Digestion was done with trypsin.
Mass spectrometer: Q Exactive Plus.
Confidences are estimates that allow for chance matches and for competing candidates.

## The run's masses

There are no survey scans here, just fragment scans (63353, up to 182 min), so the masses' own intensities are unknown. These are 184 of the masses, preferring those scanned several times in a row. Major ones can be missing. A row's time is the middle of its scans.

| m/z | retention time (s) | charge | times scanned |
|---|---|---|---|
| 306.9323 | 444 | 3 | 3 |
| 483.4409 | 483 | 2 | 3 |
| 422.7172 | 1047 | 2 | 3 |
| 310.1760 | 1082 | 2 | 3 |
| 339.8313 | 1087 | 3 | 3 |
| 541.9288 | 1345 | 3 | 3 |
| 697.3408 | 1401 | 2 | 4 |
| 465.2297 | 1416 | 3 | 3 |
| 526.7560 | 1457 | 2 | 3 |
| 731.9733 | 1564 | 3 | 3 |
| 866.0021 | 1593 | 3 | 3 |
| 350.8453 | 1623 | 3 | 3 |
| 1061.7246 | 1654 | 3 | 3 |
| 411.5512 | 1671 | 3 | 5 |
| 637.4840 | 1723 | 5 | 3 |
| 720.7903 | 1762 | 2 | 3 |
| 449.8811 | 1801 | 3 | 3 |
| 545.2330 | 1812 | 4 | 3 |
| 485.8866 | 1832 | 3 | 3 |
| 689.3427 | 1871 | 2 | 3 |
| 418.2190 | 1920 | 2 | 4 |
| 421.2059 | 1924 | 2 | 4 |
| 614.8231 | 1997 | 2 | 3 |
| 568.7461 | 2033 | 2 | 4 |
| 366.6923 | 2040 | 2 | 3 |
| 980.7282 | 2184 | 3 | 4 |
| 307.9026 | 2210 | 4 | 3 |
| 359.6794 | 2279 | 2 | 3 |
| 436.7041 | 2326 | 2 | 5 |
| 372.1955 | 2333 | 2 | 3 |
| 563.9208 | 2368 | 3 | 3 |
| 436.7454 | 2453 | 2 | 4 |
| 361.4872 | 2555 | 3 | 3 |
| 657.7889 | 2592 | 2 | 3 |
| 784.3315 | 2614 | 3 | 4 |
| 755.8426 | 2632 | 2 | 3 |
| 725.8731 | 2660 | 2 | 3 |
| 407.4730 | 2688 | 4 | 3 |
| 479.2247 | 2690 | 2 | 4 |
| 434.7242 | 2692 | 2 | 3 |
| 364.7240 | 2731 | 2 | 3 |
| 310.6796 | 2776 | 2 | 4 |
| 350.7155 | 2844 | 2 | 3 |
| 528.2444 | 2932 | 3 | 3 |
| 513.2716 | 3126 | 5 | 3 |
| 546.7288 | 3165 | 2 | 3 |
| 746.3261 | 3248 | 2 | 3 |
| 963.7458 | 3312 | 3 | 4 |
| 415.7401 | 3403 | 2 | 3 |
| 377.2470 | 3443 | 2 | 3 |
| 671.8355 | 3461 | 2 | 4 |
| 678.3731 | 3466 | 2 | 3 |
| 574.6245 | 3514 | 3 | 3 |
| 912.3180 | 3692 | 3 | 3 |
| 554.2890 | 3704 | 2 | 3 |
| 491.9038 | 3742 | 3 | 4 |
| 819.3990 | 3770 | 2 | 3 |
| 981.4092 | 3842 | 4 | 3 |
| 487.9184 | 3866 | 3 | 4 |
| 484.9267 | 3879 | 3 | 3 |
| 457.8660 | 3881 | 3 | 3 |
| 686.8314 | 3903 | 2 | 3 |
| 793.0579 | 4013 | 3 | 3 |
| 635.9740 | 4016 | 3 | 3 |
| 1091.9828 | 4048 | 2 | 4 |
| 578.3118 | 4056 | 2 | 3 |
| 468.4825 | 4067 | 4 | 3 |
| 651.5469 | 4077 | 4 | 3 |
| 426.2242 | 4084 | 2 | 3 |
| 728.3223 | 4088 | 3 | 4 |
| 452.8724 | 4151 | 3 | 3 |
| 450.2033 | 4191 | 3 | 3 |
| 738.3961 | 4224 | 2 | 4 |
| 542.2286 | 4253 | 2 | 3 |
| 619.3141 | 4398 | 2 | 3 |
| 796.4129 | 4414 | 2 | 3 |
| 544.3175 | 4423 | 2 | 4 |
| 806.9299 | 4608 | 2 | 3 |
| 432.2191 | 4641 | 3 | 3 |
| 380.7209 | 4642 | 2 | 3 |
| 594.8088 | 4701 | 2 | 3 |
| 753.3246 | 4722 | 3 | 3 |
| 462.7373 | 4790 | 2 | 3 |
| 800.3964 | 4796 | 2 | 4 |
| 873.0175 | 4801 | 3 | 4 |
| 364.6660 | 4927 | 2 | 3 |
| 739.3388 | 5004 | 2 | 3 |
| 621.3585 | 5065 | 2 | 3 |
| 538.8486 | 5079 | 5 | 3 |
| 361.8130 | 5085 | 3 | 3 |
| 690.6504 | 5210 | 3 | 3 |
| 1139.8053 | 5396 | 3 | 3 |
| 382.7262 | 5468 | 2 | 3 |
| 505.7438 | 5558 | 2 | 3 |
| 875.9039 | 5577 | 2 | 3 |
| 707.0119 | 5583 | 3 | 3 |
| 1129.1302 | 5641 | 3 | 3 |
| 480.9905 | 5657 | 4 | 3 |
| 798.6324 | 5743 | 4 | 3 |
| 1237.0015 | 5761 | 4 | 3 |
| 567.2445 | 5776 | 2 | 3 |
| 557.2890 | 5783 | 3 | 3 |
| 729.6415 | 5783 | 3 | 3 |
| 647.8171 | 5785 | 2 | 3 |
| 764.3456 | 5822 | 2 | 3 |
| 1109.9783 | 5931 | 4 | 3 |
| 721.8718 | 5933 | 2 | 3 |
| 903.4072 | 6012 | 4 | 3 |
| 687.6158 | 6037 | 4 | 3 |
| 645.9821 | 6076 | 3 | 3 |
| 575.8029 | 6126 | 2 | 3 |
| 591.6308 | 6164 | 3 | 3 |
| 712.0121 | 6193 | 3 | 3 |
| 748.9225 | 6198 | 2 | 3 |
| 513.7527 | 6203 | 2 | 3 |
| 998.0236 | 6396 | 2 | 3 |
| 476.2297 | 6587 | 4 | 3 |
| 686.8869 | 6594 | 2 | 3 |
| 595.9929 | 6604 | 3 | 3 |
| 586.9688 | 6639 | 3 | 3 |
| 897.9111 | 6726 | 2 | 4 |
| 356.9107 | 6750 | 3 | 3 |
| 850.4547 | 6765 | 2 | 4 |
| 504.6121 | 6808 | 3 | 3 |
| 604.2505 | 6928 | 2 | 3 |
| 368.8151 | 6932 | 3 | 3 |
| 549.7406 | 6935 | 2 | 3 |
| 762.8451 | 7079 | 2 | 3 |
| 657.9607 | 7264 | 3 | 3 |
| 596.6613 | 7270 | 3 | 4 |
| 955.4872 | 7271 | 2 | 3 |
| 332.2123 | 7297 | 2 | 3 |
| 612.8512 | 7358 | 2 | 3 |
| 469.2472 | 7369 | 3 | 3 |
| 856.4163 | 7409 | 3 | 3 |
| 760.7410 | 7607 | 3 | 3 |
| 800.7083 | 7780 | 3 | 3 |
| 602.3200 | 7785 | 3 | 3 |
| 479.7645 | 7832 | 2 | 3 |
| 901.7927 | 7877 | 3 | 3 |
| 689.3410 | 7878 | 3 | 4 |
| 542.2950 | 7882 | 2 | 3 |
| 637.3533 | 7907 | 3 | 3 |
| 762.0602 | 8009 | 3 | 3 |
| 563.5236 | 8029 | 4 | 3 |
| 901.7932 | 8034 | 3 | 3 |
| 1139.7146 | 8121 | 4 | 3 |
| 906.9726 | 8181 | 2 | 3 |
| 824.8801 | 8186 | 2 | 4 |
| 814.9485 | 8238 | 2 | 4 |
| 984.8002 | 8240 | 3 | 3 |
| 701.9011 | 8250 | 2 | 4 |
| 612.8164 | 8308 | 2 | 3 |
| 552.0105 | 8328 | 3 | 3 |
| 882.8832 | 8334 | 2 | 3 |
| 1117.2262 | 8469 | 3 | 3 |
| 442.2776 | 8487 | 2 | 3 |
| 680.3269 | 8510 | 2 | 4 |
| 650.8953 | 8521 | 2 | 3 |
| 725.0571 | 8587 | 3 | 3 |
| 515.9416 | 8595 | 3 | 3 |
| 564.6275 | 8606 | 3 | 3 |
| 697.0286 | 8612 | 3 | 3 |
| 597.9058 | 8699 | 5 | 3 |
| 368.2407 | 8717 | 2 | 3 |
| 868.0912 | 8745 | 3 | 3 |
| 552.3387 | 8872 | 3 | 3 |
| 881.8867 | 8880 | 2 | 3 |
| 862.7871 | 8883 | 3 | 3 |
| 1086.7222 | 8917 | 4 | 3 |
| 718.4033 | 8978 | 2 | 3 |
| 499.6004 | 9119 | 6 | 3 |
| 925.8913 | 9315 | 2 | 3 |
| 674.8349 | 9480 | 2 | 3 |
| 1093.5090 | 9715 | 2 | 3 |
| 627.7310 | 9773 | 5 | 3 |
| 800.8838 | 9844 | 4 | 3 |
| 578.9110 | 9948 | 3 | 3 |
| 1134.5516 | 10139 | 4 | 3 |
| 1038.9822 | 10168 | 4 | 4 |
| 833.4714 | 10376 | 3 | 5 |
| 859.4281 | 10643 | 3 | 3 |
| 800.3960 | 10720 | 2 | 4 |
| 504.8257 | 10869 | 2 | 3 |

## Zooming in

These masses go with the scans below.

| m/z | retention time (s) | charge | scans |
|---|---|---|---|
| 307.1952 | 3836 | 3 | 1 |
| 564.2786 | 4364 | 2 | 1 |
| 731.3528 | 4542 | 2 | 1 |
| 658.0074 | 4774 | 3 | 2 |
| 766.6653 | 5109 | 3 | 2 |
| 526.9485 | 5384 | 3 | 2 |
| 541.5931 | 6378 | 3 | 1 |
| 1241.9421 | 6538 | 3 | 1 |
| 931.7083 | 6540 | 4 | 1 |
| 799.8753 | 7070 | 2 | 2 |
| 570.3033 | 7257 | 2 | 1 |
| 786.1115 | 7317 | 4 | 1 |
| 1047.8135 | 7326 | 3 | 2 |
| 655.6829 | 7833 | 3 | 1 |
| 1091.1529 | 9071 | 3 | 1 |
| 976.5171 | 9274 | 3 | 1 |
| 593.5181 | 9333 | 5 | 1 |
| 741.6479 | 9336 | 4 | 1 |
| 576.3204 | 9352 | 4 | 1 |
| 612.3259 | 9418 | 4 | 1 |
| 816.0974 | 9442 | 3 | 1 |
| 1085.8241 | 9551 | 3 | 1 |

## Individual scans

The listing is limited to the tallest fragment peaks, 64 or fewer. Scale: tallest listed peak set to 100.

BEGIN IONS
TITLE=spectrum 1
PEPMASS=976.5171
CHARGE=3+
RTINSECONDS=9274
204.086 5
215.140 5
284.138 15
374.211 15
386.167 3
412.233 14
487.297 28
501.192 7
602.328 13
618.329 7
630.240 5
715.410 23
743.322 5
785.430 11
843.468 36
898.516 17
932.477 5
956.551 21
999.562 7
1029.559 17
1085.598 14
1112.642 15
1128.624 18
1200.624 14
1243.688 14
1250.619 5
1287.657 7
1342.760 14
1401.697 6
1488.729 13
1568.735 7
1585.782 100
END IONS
Marked peaks: y_3 374.211, y_4 487.297, y_5 602.328, y_6 715.410, y_7 843.468, y_8 956.551, y_9 1085.598, y_10 1200.624, y_11 1287.657, y_12 1401.697, y_13 1488.729, y_14 1585.782, b_2 215.140, b_8 999.562, b_9 1112.642, b_10 1243.688, b_11 1342.760, y_14-17 1568.735, int(PW) 284.138, int(PSNS) 386.167, int(PWK) 412.233, int(PSNSD) 501.192, int(PYILM) 618.329, int(PSNSDE) 630.240, int(PWKPYI) 785.430
Peptide: ITPWKPYILMVPSNSDEIQLDIQAR (99%)

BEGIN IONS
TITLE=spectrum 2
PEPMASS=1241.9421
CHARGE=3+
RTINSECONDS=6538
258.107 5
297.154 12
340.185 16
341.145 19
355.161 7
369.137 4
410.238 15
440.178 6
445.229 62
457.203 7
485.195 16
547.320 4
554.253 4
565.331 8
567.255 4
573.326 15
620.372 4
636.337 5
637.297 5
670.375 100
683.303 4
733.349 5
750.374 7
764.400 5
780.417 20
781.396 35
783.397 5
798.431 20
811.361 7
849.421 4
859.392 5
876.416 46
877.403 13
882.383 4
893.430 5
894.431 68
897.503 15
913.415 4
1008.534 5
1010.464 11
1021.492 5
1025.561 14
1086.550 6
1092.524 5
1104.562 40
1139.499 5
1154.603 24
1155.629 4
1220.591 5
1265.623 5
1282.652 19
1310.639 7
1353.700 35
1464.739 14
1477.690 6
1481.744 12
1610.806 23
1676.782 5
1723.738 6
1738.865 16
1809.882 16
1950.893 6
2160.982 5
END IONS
Marked peaks: y_4 445.229, y_5 573.326, y_6 670.375, y_7 798.431, y_8 897.503, y_9 1025.561, y_10 1154.603, y_11 1282.652, y_12 1353.700, y_13 1481.744, y_14 1610.806, y_15 1738.865, y_16 1809.882, y_23(2+) 1310.639, b_5 485.195, b_9 894.431, b_11 1104.562, y_7-18 780.417, y_7-17 781.396, y_9-17 1008.534, y_11-17 1265.623, y_13-17 1464.739, b_9-18 876.416, b_9-17 877.403, b_11-18 1086.550, a_5 457.203, int(EQ) 258.107, int(PQA) 297.154, int(LPE) 340.185, int(PDQ) 341.145, int(PEQ) 355.161, int(PQAL) 410.238, int(PEQAQ) 554.253, int(PKPLE) 565.331, int(PQALPL) 620.372, int(PLPEQA) 636.337, int(PDQPQA) 637.297, int(PEQAQE) 683.303
Peptide: GSPDQPQALPLPEQAQEQAQEQAQEQVQPKPLES (90%)

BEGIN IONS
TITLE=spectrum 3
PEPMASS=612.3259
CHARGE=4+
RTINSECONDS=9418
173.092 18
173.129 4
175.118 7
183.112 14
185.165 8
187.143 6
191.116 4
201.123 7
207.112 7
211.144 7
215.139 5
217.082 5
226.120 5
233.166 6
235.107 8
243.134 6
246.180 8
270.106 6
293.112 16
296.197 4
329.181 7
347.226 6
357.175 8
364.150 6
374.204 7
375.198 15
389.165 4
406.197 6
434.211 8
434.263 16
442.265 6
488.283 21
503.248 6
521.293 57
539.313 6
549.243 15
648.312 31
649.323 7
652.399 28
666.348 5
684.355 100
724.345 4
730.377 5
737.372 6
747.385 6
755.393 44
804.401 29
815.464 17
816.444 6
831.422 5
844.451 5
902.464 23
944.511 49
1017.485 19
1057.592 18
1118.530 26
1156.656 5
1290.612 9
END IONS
Marked peaks: y_2 246.180, y_3 347.226, y_4 434.263, y_5 521.293, y_6 684.355, y_7 755.393, y_8 902.464, y_9 1017.485, y_10 1118.530, y_12 1290.612, b_4 442.265, b_5 539.313, b_6 652.399, b_7 815.464, b_8 944.511, b_9 1057.592, b_10 1156.656, y_6-18 666.348, y_7-18 737.372, b_3-17 296.197, int(TA) 173.092, int(VT-28) 173.129, int(VT-18) 183.112, int(VT) 201.123, int(AY-28) 207.112, int(PL) 211.144, int(EL-28) 215.139, int(TD) 217.082, int(AY) 235.107, int(EL) 243.134, int(YE) 293.112, int(KAE) 329.181, int(TDF) 364.150, int(PLY) 374.204, int(TATD) 389.165, int(LYE) 406.197, int(EPLY) 503.248
Peptide: IKAEPLYELVTATDFAYSSTVK (99%)

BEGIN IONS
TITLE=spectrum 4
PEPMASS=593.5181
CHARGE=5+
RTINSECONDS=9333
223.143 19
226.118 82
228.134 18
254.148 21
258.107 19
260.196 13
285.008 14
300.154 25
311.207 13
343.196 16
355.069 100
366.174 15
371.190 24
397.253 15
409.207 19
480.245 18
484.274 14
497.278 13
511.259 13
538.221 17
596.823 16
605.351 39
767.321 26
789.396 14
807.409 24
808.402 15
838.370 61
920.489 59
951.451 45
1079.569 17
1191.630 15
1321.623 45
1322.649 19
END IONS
Marked peaks: y_2 260.196, y_3 397.253, y_5 605.351, y_8 920.489, y_11 1191.630, b_3 300.154, b_4 371.190, b_5 484.274, b_14 1321.623, a_4 343.196, int(PGA) 226.118, int(ADA) 258.107, int(HLD) 366.174
Peptide: IADALASAAGHLDDLPGALSALSDLHAHKL (90%)

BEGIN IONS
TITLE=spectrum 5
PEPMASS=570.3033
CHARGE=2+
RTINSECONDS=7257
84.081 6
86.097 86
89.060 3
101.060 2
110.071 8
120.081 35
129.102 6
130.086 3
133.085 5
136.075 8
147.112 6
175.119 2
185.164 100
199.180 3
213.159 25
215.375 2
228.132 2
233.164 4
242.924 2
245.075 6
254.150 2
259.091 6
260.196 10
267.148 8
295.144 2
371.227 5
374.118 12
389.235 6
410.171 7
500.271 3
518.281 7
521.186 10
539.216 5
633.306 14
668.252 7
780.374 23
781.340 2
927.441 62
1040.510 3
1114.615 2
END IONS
Marked peaks: y_1 147.112, y_2 260.196, y_3 389.235, y_4 518.281, y_5 633.306, y_6 780.374, y_7 927.441, b_2 213.159, y_1-18 129.102, y_1-17 130.086, y_3-18 371.227, y_4-18 500.271, a_2 185.164, int(DE) 245.075, int(EE) 259.091, int(FF-28) 267.148, int(FF) 295.144, int(DEE) 374.118, int(FFD) 410.171, int(FDEE) 521.186, K-17 immonium 84.081, L/I immonium 86.097, F immonium 120.081
Peptide: VIFFDEELK (99%)

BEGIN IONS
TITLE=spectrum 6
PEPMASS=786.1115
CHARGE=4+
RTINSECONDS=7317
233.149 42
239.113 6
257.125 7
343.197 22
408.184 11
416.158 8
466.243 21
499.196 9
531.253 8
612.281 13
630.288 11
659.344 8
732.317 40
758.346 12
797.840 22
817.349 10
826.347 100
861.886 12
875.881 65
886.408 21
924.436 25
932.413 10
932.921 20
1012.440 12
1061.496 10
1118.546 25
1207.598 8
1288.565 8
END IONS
Marked peaks: y_2 233.149, y_10 1118.546, b_4 466.243, b_9 924.436, b_10 1061.496, b_10(2+) 531.253, b_14(2+) 732.317, b_15(2+) 797.840, b_16(2+) 826.347, b_17(2+) 875.881, b_18(2+) 932.413, b_19(2+) 1012.440, y_3-18 343.197, b_16-18(2+) 817.349, int(QQ) 257.125, int(C[Carbamidomethyl]PTG) 416.158, int(PTGC[Carbamidomethyl]TL) 630.288, b_18(2+) isotope 932.921
Peptide: RPPDAGGC[Carbamidomethyl]LHADTDMGVLC[Carbamidomethyl]PTGC[Carbamidomethyl]TLQQTL (90%)

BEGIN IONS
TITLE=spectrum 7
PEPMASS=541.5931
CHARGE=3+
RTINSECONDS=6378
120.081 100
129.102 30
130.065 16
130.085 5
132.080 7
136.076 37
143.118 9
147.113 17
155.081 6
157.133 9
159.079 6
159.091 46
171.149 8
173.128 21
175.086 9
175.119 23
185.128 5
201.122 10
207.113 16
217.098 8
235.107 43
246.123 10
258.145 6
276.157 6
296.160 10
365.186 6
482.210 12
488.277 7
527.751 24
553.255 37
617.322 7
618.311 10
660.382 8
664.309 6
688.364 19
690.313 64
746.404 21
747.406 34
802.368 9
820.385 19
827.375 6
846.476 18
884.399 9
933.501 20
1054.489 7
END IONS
Marked peaks: y_1 175.119, y_4 553.255, y_5 690.313, y_6 827.375, y_7 884.399, y_9 1054.489, y_9(2+) 527.751, y_11(2+) 664.309, b_3 296.160, b_4-18 365.186, a_2 155.081, int(AL-28) 157.133, int(LS-28) 173.128, int(AL) 185.128, int(LS) 201.122, F immonium 120.081, W immonium 159.091
Peptide: [Gln->pyro-Glu]-QALSWGLGHHAFC[Carbamidomethyl]R (99%)

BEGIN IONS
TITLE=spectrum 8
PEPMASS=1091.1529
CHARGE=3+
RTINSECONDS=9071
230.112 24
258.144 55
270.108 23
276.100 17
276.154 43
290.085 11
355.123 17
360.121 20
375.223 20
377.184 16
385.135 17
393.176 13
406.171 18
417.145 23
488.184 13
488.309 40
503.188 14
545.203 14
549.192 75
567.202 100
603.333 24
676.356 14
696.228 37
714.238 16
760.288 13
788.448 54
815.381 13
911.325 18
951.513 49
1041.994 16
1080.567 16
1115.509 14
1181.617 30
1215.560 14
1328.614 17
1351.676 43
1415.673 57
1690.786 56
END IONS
Marked peaks: y_2 276.154, y_3 375.223, y_4 488.309, y_5 603.333, y_7 788.448, y_8 951.513, y_9 1080.567, y_10 1181.617, y_12 1415.673, y_14 1690.786, y_17(2+) 1041.994, y_18(2+) 1115.509, y_20(2+) 1215.560, b_4 355.123, b_6 567.202, b_7 714.238, y_2-18 258.144, y_12-64 1351.676, b_6-18 549.192, b_7-18 696.228, b_9-18 911.325, a_3 270.108, int(TQ) 230.112, int(M[Oxidation]Q) 276.100, int(PDM[Oxidation]) 360.121, int(FTQ) 377.184, int(DGPD) 385.135, int(TQY) 393.176, int(GPDM[Oxidation]) 417.145
Peptide: [Gln->pyro-Glu]-QADGPDM[Oxidation]QSLFTQYFQSM[Oxidation]TEYGKDLVEK (99%)

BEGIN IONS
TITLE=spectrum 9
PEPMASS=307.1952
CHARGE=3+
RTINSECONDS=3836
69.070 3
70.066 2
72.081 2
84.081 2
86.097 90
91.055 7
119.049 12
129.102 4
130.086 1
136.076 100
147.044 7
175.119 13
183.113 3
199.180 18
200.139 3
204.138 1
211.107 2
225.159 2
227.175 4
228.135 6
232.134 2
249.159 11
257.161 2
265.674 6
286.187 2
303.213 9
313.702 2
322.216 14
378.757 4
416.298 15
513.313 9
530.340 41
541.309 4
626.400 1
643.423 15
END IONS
Marked peaks: y_1 175.119, y_2 303.213, y_3 416.298, y_4 530.340, y_4(2+) 265.674, y_5 643.423, y_5(2+) 322.216, y_6(2+) 378.757, y_2-17 286.187, y_3-17(2+) 200.139, y_4-17 513.313, y_4-17(2+) 257.161, y_5-17 626.400, y_5-17(2+) 313.702, a_2 249.159, int(IL-28) 199.180, int(IL) 227.175, int(LN) 228.135, K-17 immonium 84.081, L/I immonium 86.097, Y immonium 136.076
Peptide: YILNIKR (75%); else YIINLKR (20%)

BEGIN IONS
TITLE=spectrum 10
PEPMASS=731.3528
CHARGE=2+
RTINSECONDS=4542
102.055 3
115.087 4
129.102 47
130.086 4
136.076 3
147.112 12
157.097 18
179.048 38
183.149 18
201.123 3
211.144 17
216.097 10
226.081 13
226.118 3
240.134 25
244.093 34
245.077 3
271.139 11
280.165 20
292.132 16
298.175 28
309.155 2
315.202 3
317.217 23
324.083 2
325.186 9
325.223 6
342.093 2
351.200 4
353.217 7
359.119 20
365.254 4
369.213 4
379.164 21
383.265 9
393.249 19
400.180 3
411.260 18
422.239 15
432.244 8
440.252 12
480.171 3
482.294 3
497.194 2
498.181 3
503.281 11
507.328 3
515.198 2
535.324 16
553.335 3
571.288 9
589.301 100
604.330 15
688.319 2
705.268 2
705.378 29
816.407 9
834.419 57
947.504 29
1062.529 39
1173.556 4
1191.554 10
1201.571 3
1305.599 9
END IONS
Marked peaks: y_1 147.112, y_3 317.217, y_4 432.244, y_5 503.281, y_6 604.330, y_7 705.378, y_8 834.419, y_9 947.504, y_10 1062.529, b_2 157.097, b_3 271.139, b_4 400.180, y_1-17 130.086, y_8-18 816.407, y_11-18 1173.556, b_5-18 497.194, b_5-17 498.181, a_2 129.102, int(ADG) 244.093, int(NED) 359.119, E immonium 102.055
Peptide: GVNEDIETTADGIK (90%)

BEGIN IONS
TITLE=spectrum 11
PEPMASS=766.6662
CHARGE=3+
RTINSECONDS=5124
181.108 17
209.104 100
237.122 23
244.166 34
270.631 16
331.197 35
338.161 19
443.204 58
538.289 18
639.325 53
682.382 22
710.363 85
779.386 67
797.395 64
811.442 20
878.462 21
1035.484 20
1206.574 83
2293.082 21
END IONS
Marked peaks: no assignments
Peptide: no confident match

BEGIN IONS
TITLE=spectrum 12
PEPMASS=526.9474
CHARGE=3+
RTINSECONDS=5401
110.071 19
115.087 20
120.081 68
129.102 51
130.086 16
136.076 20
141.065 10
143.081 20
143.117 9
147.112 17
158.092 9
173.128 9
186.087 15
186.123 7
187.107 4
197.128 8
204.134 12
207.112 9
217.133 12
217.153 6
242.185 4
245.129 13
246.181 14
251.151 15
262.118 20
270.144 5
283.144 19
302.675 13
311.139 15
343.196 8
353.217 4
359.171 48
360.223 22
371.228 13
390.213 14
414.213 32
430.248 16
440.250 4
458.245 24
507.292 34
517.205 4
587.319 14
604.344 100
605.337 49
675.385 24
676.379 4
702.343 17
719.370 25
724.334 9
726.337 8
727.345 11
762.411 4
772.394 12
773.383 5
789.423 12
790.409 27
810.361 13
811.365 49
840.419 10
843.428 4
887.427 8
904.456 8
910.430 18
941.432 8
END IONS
Marked peaks: y_1 147.112, y_2 246.181, y_3 360.223, y_4 507.292, y_5 604.344, y_5(2+) 302.675, y_6 675.385, y_7 789.423, b_2 242.185, b_3 371.228, b_6 719.370, b_7 790.409, b_8 904.456, y_1-18 129.102, y_1-17 130.086, y_3-17 343.196, y_8-17 843.428, b_3-18 353.217, b_4-18 440.250, b_5-18 587.319, b_6-17 702.343, b_7-18 772.394, b_7-17 773.383, b_8-17 887.427, a_7 762.411, int(NA-28) 158.092, int(NA) 186.087, int(PF-28) 217.133, int(PF) 245.129, int(FN) 262.118, int(PFN) 359.171, F immonium 120.081
Peptide: KLESFNANAPFNVK (99%)

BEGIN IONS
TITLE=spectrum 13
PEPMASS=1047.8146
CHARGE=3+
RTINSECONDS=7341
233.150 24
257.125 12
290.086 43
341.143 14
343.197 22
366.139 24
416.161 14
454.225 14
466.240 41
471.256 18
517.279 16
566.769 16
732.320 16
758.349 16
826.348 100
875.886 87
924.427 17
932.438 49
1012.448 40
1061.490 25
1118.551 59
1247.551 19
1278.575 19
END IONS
Same neutral mass as scan 6, in a different charge state and at about the same time. Shared peaks include that scan's b_9, b_10, b_14(2+), b_16(2+), b_17(2+), b_19(2+), y_2 and y_10.
Marked peaks: y_2 233.150, y_10 1118.551, y_11 1278.575, b_4 466.240, b_9 924.427, b_10 1061.490, b_11(2+) 566.769, b_12 1247.551, b_14(2+) 732.320, b_16(2+) 826.348, b_17(2+) 875.886, b_18(2+) 932.438, b_19(2+) 1012.448, y_3-18 343.197, y_4-18 471.256, int(QQ) 257.125, int(PDAG) 341.143, int(C[Carbamidomethyl]PTG) 416.161
Peptide: RPPDAGGC[Carbamidomethyl]LHADTDMGVLC[Carbamidomethyl]PTGC[Carbamidomethyl]TLQQTL (90%)

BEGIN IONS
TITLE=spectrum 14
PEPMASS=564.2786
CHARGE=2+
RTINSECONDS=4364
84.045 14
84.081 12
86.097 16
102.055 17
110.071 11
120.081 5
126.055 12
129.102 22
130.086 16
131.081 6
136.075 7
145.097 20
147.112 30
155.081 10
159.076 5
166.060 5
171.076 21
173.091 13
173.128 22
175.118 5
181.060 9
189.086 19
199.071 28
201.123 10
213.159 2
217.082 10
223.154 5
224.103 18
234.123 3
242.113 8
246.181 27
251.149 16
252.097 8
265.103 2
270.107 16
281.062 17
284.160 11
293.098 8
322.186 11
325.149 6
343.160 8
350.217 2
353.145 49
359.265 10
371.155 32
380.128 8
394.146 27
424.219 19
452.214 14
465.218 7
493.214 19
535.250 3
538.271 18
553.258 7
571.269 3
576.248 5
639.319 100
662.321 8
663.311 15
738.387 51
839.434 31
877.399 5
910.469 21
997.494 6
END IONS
Marked peaks: no assignments
Peptide: no confident match

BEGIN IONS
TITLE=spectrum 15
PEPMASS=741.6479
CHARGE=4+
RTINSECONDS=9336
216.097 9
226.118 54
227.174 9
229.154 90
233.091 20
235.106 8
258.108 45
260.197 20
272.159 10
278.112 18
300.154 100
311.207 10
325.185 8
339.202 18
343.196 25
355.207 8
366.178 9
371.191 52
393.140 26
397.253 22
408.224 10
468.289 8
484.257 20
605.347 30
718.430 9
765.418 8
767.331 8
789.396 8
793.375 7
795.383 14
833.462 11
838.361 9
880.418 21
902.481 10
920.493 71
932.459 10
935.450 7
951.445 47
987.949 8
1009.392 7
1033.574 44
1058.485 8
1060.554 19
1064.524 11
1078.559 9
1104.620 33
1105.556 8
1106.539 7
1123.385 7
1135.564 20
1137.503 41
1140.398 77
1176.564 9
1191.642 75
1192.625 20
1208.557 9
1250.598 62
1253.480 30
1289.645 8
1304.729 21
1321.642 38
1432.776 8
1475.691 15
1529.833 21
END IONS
The same neutral mass as scan 4, at another charge and at about the same time. The peaks in common include that scan's b_3, b_4, b_14, y_2, y_3, y_5, y_8 and y_11.
Marked peaks: y_2 260.197, y_3 397.253, y_4 468.289, y_5 605.347, y_6 718.430, y_7 833.462, y_8 920.493, y_9 1033.574, y_10 1104.620, y_11 1191.642, y_12 1304.729, y_14 1432.776, y_15 1529.833, y_15(2+) 765.418, b_3 300.154, b_4 371.191, b_14 1321.642, y_7-18(2+) 408.224, y_8-18 902.481, a_3 272.159, a_4 343.196, int(PGA) 226.118, int(ADA) 258.108, int(LPGA) 339.202, int(HLD) 366.178
Peptide: IADALASAAGHLDDLPGALSALSDLHAHKL (99%)

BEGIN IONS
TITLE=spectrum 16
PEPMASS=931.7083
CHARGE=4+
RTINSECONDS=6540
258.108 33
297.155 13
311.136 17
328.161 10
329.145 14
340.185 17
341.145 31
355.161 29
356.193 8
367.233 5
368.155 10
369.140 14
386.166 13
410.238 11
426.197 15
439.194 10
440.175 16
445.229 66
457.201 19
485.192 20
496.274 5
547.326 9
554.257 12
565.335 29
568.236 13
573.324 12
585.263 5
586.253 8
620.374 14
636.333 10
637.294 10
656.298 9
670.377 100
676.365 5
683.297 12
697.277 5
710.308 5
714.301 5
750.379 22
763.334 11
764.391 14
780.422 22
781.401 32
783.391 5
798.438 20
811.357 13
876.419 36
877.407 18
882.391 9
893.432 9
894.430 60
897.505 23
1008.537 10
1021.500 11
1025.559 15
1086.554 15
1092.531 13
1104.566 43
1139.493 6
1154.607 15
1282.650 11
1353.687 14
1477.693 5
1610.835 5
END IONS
Same neutral mass as scan 2, in a different charge state and at about the same time. Recurring here: scan 2's y_5, y_6, y_7, y_8, y_9, y_10, y_11 and y_12.
Marked peaks: y_4 445.229, y_5 573.324, y_6 670.377, y_7 798.438, y_8 897.505, y_9 1025.559, y_10 1154.607, y_11 1282.650, y_12 1353.687, b_5 485.192, b_7 710.308, b_9 894.430, b_11 1104.566, y_7-18 780.422, y_7-17 781.401, y_9-17 1008.537, b_8-18 763.334, b_9-18 876.419, b_9-17 877.407, b_11-18 1086.554, a_5 457.201, int(EQ) 258.108, int(PQA) 297.155, int(EQA-18) 311.136, int(QAQ) 328.161, int(EQA) 329.145, int(LPE) 340.185, int(PDQ) 341.145, int(PEQ) 355.161, int(QVQ) 356.193, int(QEQ-18) 368.155, int(QEQ) 386.166, int(PQAL) 410.238, int(PEQA) 426.197, int(PEQAQ) 554.257, int(PKPLE) 565.335, int(PQALPL) 620.374, int(PLPEQA) 636.333, int(PDQPQA) 637.294, int(PEQAQE) 683.297
Peptide: GSPDQPQALPLPEQAQEQAQEQAQEQVQPKPLES (90%)

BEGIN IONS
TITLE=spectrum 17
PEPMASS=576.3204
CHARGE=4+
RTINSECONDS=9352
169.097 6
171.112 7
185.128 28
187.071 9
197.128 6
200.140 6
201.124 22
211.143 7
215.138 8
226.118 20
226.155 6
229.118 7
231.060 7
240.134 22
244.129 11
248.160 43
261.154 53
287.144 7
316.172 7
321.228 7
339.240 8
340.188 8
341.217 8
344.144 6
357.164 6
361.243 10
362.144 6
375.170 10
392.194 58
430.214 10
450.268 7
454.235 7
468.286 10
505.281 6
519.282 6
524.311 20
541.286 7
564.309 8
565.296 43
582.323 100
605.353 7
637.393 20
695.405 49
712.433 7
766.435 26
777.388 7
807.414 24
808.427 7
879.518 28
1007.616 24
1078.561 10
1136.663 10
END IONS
Marked peaks: y_2 248.160, y_3 361.243, y_4 524.311, y_5 637.393, y_6 766.435, y_7 879.518, y_8 1007.616, y_9 1136.663, b_2 226.155, b_3 339.240, b_4 468.286, b_5 582.323, b_6 695.405, b_18(2+) 1078.561, b_3-18 321.228, b_4-18 450.268, b_5-18 564.309, b_5-17 565.296, int(IT-18) 197.128, int(DI-28) 201.124, int(PI) 211.143, int(IT) 215.138, int(DI) 229.118, int(DD) 231.060, int(PIE) 340.188, int(DDI) 344.144, int(LEIY) 519.282
Peptide: KPIENIQDDIEKLEIYITK (99%)

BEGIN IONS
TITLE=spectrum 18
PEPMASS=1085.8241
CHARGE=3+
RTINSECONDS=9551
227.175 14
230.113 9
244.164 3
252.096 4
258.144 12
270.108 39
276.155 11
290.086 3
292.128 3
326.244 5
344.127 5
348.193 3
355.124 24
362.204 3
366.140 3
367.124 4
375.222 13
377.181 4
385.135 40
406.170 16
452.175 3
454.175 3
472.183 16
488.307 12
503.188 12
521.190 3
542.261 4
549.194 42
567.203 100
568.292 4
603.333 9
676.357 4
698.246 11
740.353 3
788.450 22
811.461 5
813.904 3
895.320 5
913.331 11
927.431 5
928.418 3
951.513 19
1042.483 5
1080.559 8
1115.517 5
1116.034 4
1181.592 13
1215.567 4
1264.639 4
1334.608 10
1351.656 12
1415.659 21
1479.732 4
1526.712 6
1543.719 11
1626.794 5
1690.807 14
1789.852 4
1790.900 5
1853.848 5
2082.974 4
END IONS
Relative to scan 8, the neutral mass is about 15.99 Da lighter. The peaks in common include that scan's y_7, y_8, y_9, y_10, y_12, y_14, y_18(2+) and y_20(2+). Shifted by that mass: scan 8's b_7 to 698.246.
Marked peaks: y_2 276.155, y_3 375.222, y_4 488.307, y_5 603.333, y_7 788.450, y_8 951.513, y_9 1080.559, y_10 1181.592, y_12 1415.659, y_13 1543.719, y_14 1690.807, y_15 1853.848, y_15(2+) 927.431, y_17 2082.974, y_18(2+) 1115.517, y_20(2+) 1215.567, b_4 355.124, b_5 452.175, b_6 567.203, b_7 698.246, b_9 913.331, y_2-18 258.144, y_11-64 1264.639, y_13-64 1479.732, y_13-17 1526.712, y_14-64 1626.794, y_15-64 1789.852, b_6-18 549.194, b_9-18 895.320, a_3 270.108, int(TQ) 230.113, int(QY) 292.128, int(PDM) 344.127, int(SLF) 348.193, int(LFT) 362.204, int(FTQ) 377.181, int(DGPD) 385.135, int(PDMQ) 472.183
Peptide: [Gln->pyro-Glu]-QADGPDMQSLFTQYFQSM[Oxidation]TEYGKDLVEK (99%)

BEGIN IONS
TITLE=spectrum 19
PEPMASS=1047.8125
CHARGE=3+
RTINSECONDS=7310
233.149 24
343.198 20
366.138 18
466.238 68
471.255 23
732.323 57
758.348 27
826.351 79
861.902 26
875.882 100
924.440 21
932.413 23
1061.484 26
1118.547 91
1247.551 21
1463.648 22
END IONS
Same neutral mass as scan 6, at another charge and at about the same time. The peaks in common include that scan's b_9, b_10, b_14(2+), b_16(2+), b_17(2+), b_18(2+), y_2 and y_10.
Marked peaks: y_2 233.149, y_10 1118.547, b_4 466.238, b_9 924.440, b_10 1061.484, b_12 1247.551, b_14 1463.648, b_14(2+) 732.323, b_16(2+) 826.351, b_17(2+) 875.882, b_18(2+) 932.413, y_3-18 343.198, y_4-18 471.255
Peptide: RPPDAGGC[Carbamidomethyl]LHADTDMGVLC[Carbamidomethyl]PTGC[Carbamidomethyl]TLQQTL (90%)

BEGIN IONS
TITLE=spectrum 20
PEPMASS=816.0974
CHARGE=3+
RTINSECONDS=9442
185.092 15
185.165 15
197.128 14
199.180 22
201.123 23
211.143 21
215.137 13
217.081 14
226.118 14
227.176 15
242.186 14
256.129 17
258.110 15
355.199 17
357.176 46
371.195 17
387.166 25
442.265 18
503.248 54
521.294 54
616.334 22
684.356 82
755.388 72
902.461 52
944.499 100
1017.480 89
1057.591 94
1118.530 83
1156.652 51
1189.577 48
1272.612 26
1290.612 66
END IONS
The same neutral mass as scan 3, in a different charge state and at about the same time. Shared peaks include that scan's b_10, y_5, y_6, y_7, y_8, y_9, y_10 and y_12.
Marked peaks: y_5 521.294, y_6 684.356, y_7 755.388, y_8 902.461, y_9 1017.480, y_10 1118.530, y_11 1189.577, y_12 1290.612, b_2 242.186, b_4 442.265, b_8 944.499, b_9 1057.591, b_10 1156.652, y_12-18 1272.612, int(VT) 201.123, int(PL) 211.143, int(TD) 217.081, int(EPLY) 503.248, int(PLYEL) 616.334
Peptide: IKAEPLYELVTATDFAYSSTVK (99%)

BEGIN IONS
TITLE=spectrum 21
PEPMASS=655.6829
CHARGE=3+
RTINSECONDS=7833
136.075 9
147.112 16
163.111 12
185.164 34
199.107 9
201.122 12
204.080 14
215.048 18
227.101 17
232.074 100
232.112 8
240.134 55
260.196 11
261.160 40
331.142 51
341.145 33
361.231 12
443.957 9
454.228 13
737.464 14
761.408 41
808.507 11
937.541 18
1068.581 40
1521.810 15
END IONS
Marked peaks: y_1 147.112, y_2 260.196, y_6 737.464, y_7 808.507, y_8 937.541, y_9 1068.581, y_13 1521.810, y_13(2+) 761.408, b_2 232.074, b_3 331.142, a_2 204.080, int(PE-28) 199.107, int(PE) 227.101, int(PEN) 341.145, int(IPEN) 454.228
Peptide: AC[Carbamidomethyl]VIPENIMEAHNIILK (99%)

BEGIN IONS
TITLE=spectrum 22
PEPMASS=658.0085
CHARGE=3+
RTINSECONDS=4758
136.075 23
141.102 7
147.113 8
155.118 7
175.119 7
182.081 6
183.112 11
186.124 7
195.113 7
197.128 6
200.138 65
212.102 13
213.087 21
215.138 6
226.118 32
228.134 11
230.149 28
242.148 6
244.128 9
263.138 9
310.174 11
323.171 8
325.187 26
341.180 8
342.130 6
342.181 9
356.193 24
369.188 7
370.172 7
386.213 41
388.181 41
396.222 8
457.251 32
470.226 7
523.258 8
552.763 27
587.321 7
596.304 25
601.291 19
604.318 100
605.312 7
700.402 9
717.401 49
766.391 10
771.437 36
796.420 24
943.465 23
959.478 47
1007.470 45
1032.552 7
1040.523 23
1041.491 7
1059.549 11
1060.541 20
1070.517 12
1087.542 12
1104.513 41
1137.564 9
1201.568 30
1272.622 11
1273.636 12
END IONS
Marked peaks: y_1 147.113, y_8 1007.470, y_9 1104.513, y_9(2+) 552.763, y_10 1201.568, y_10(2+) 601.291, b_4 396.222, b_7 771.437, y_8-64 943.465, y_9-64 1040.523, a_2 141.102, int(PQV) 325.187, int(PQVYVL) 700.402, Y immonium 136.075
Peptide: APQVYVLPPPEEEM[Oxidation]TKK (40%)

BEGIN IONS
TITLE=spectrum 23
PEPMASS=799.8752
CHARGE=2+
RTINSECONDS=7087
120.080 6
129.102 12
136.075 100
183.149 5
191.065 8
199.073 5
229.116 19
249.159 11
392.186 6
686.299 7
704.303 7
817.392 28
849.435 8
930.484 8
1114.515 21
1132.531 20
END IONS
Marked peaks: y_2 191.065, b_6 704.303, b_7 817.392, b_8 930.484, b_10 1132.531, b_2-18 199.073, b_6-18 686.299, b_10-18 1114.515, int(LD) 229.116, Y immonium 136.075
Peptide: DTTEKELLDSYIDG (90%)

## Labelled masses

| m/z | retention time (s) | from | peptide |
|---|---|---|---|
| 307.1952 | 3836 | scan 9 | YILNIKR (I or L uncertain) |
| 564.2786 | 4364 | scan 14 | unknown |
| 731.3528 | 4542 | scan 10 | GVNEDIETTADGIK |
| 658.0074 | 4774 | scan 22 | APQVYVLPPPEEEM[Oxidation]TKK (only a guess) |
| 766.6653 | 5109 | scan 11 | unknown |
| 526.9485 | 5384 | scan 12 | KLESFNANAPFNVK |
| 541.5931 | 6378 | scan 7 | [Gln->pyro-Glu]-QALSWGLGHHAFC[Carbamidomethyl]R |
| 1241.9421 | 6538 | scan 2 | GSPDQPQALPLPEQAQEQAQEQAQEQVQPKPLES |
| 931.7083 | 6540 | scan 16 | GSPDQPQALPLPEQAQEQAQEQAQEQVQPKPLES |
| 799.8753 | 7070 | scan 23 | DTTEKELLDSYIDG |
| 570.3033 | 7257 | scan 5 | VIFFDEELK |
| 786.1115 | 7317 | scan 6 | RPPDAGGC[Carbamidomethyl]LHADTDMGVLC[Carbamidomethyl]PTGC[Carbamidomethyl]TLQQTL |
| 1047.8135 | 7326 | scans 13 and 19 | RPPDAGGC[Carbamidomethyl]LHADTDMGVLC[Carbamidomethyl]PTGC[Carbamidomethyl]TLQQTL |
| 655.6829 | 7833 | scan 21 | AC[Carbamidomethyl]VIPENIMEAHNIILK |
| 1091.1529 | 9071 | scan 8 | [Gln->pyro-Glu]-QADGPDM[Oxidation]QSLFTQYFQSM[Oxidation]TEYGKDLVEK |
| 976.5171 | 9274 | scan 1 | ITPWKPYILMVPSNSDEIQLDIQAR |
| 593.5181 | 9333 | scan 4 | IADALASAAGHLDDLPGALSALSDLHAHKL |
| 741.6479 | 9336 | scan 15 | IADALASAAGHLDDLPGALSALSDLHAHKL |
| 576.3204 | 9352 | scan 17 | KPIENIQDDIEKLEIYITK |
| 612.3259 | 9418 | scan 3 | IKAEPLYELVTATDFAYSSTVK |
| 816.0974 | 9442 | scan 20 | IKAEPLYELVTATDFAYSSTVK |
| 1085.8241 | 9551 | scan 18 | [Gln->pyro-Glu]-QADGPDMQSLFTQYFQSM[Oxidation]TEYGKDLVEK |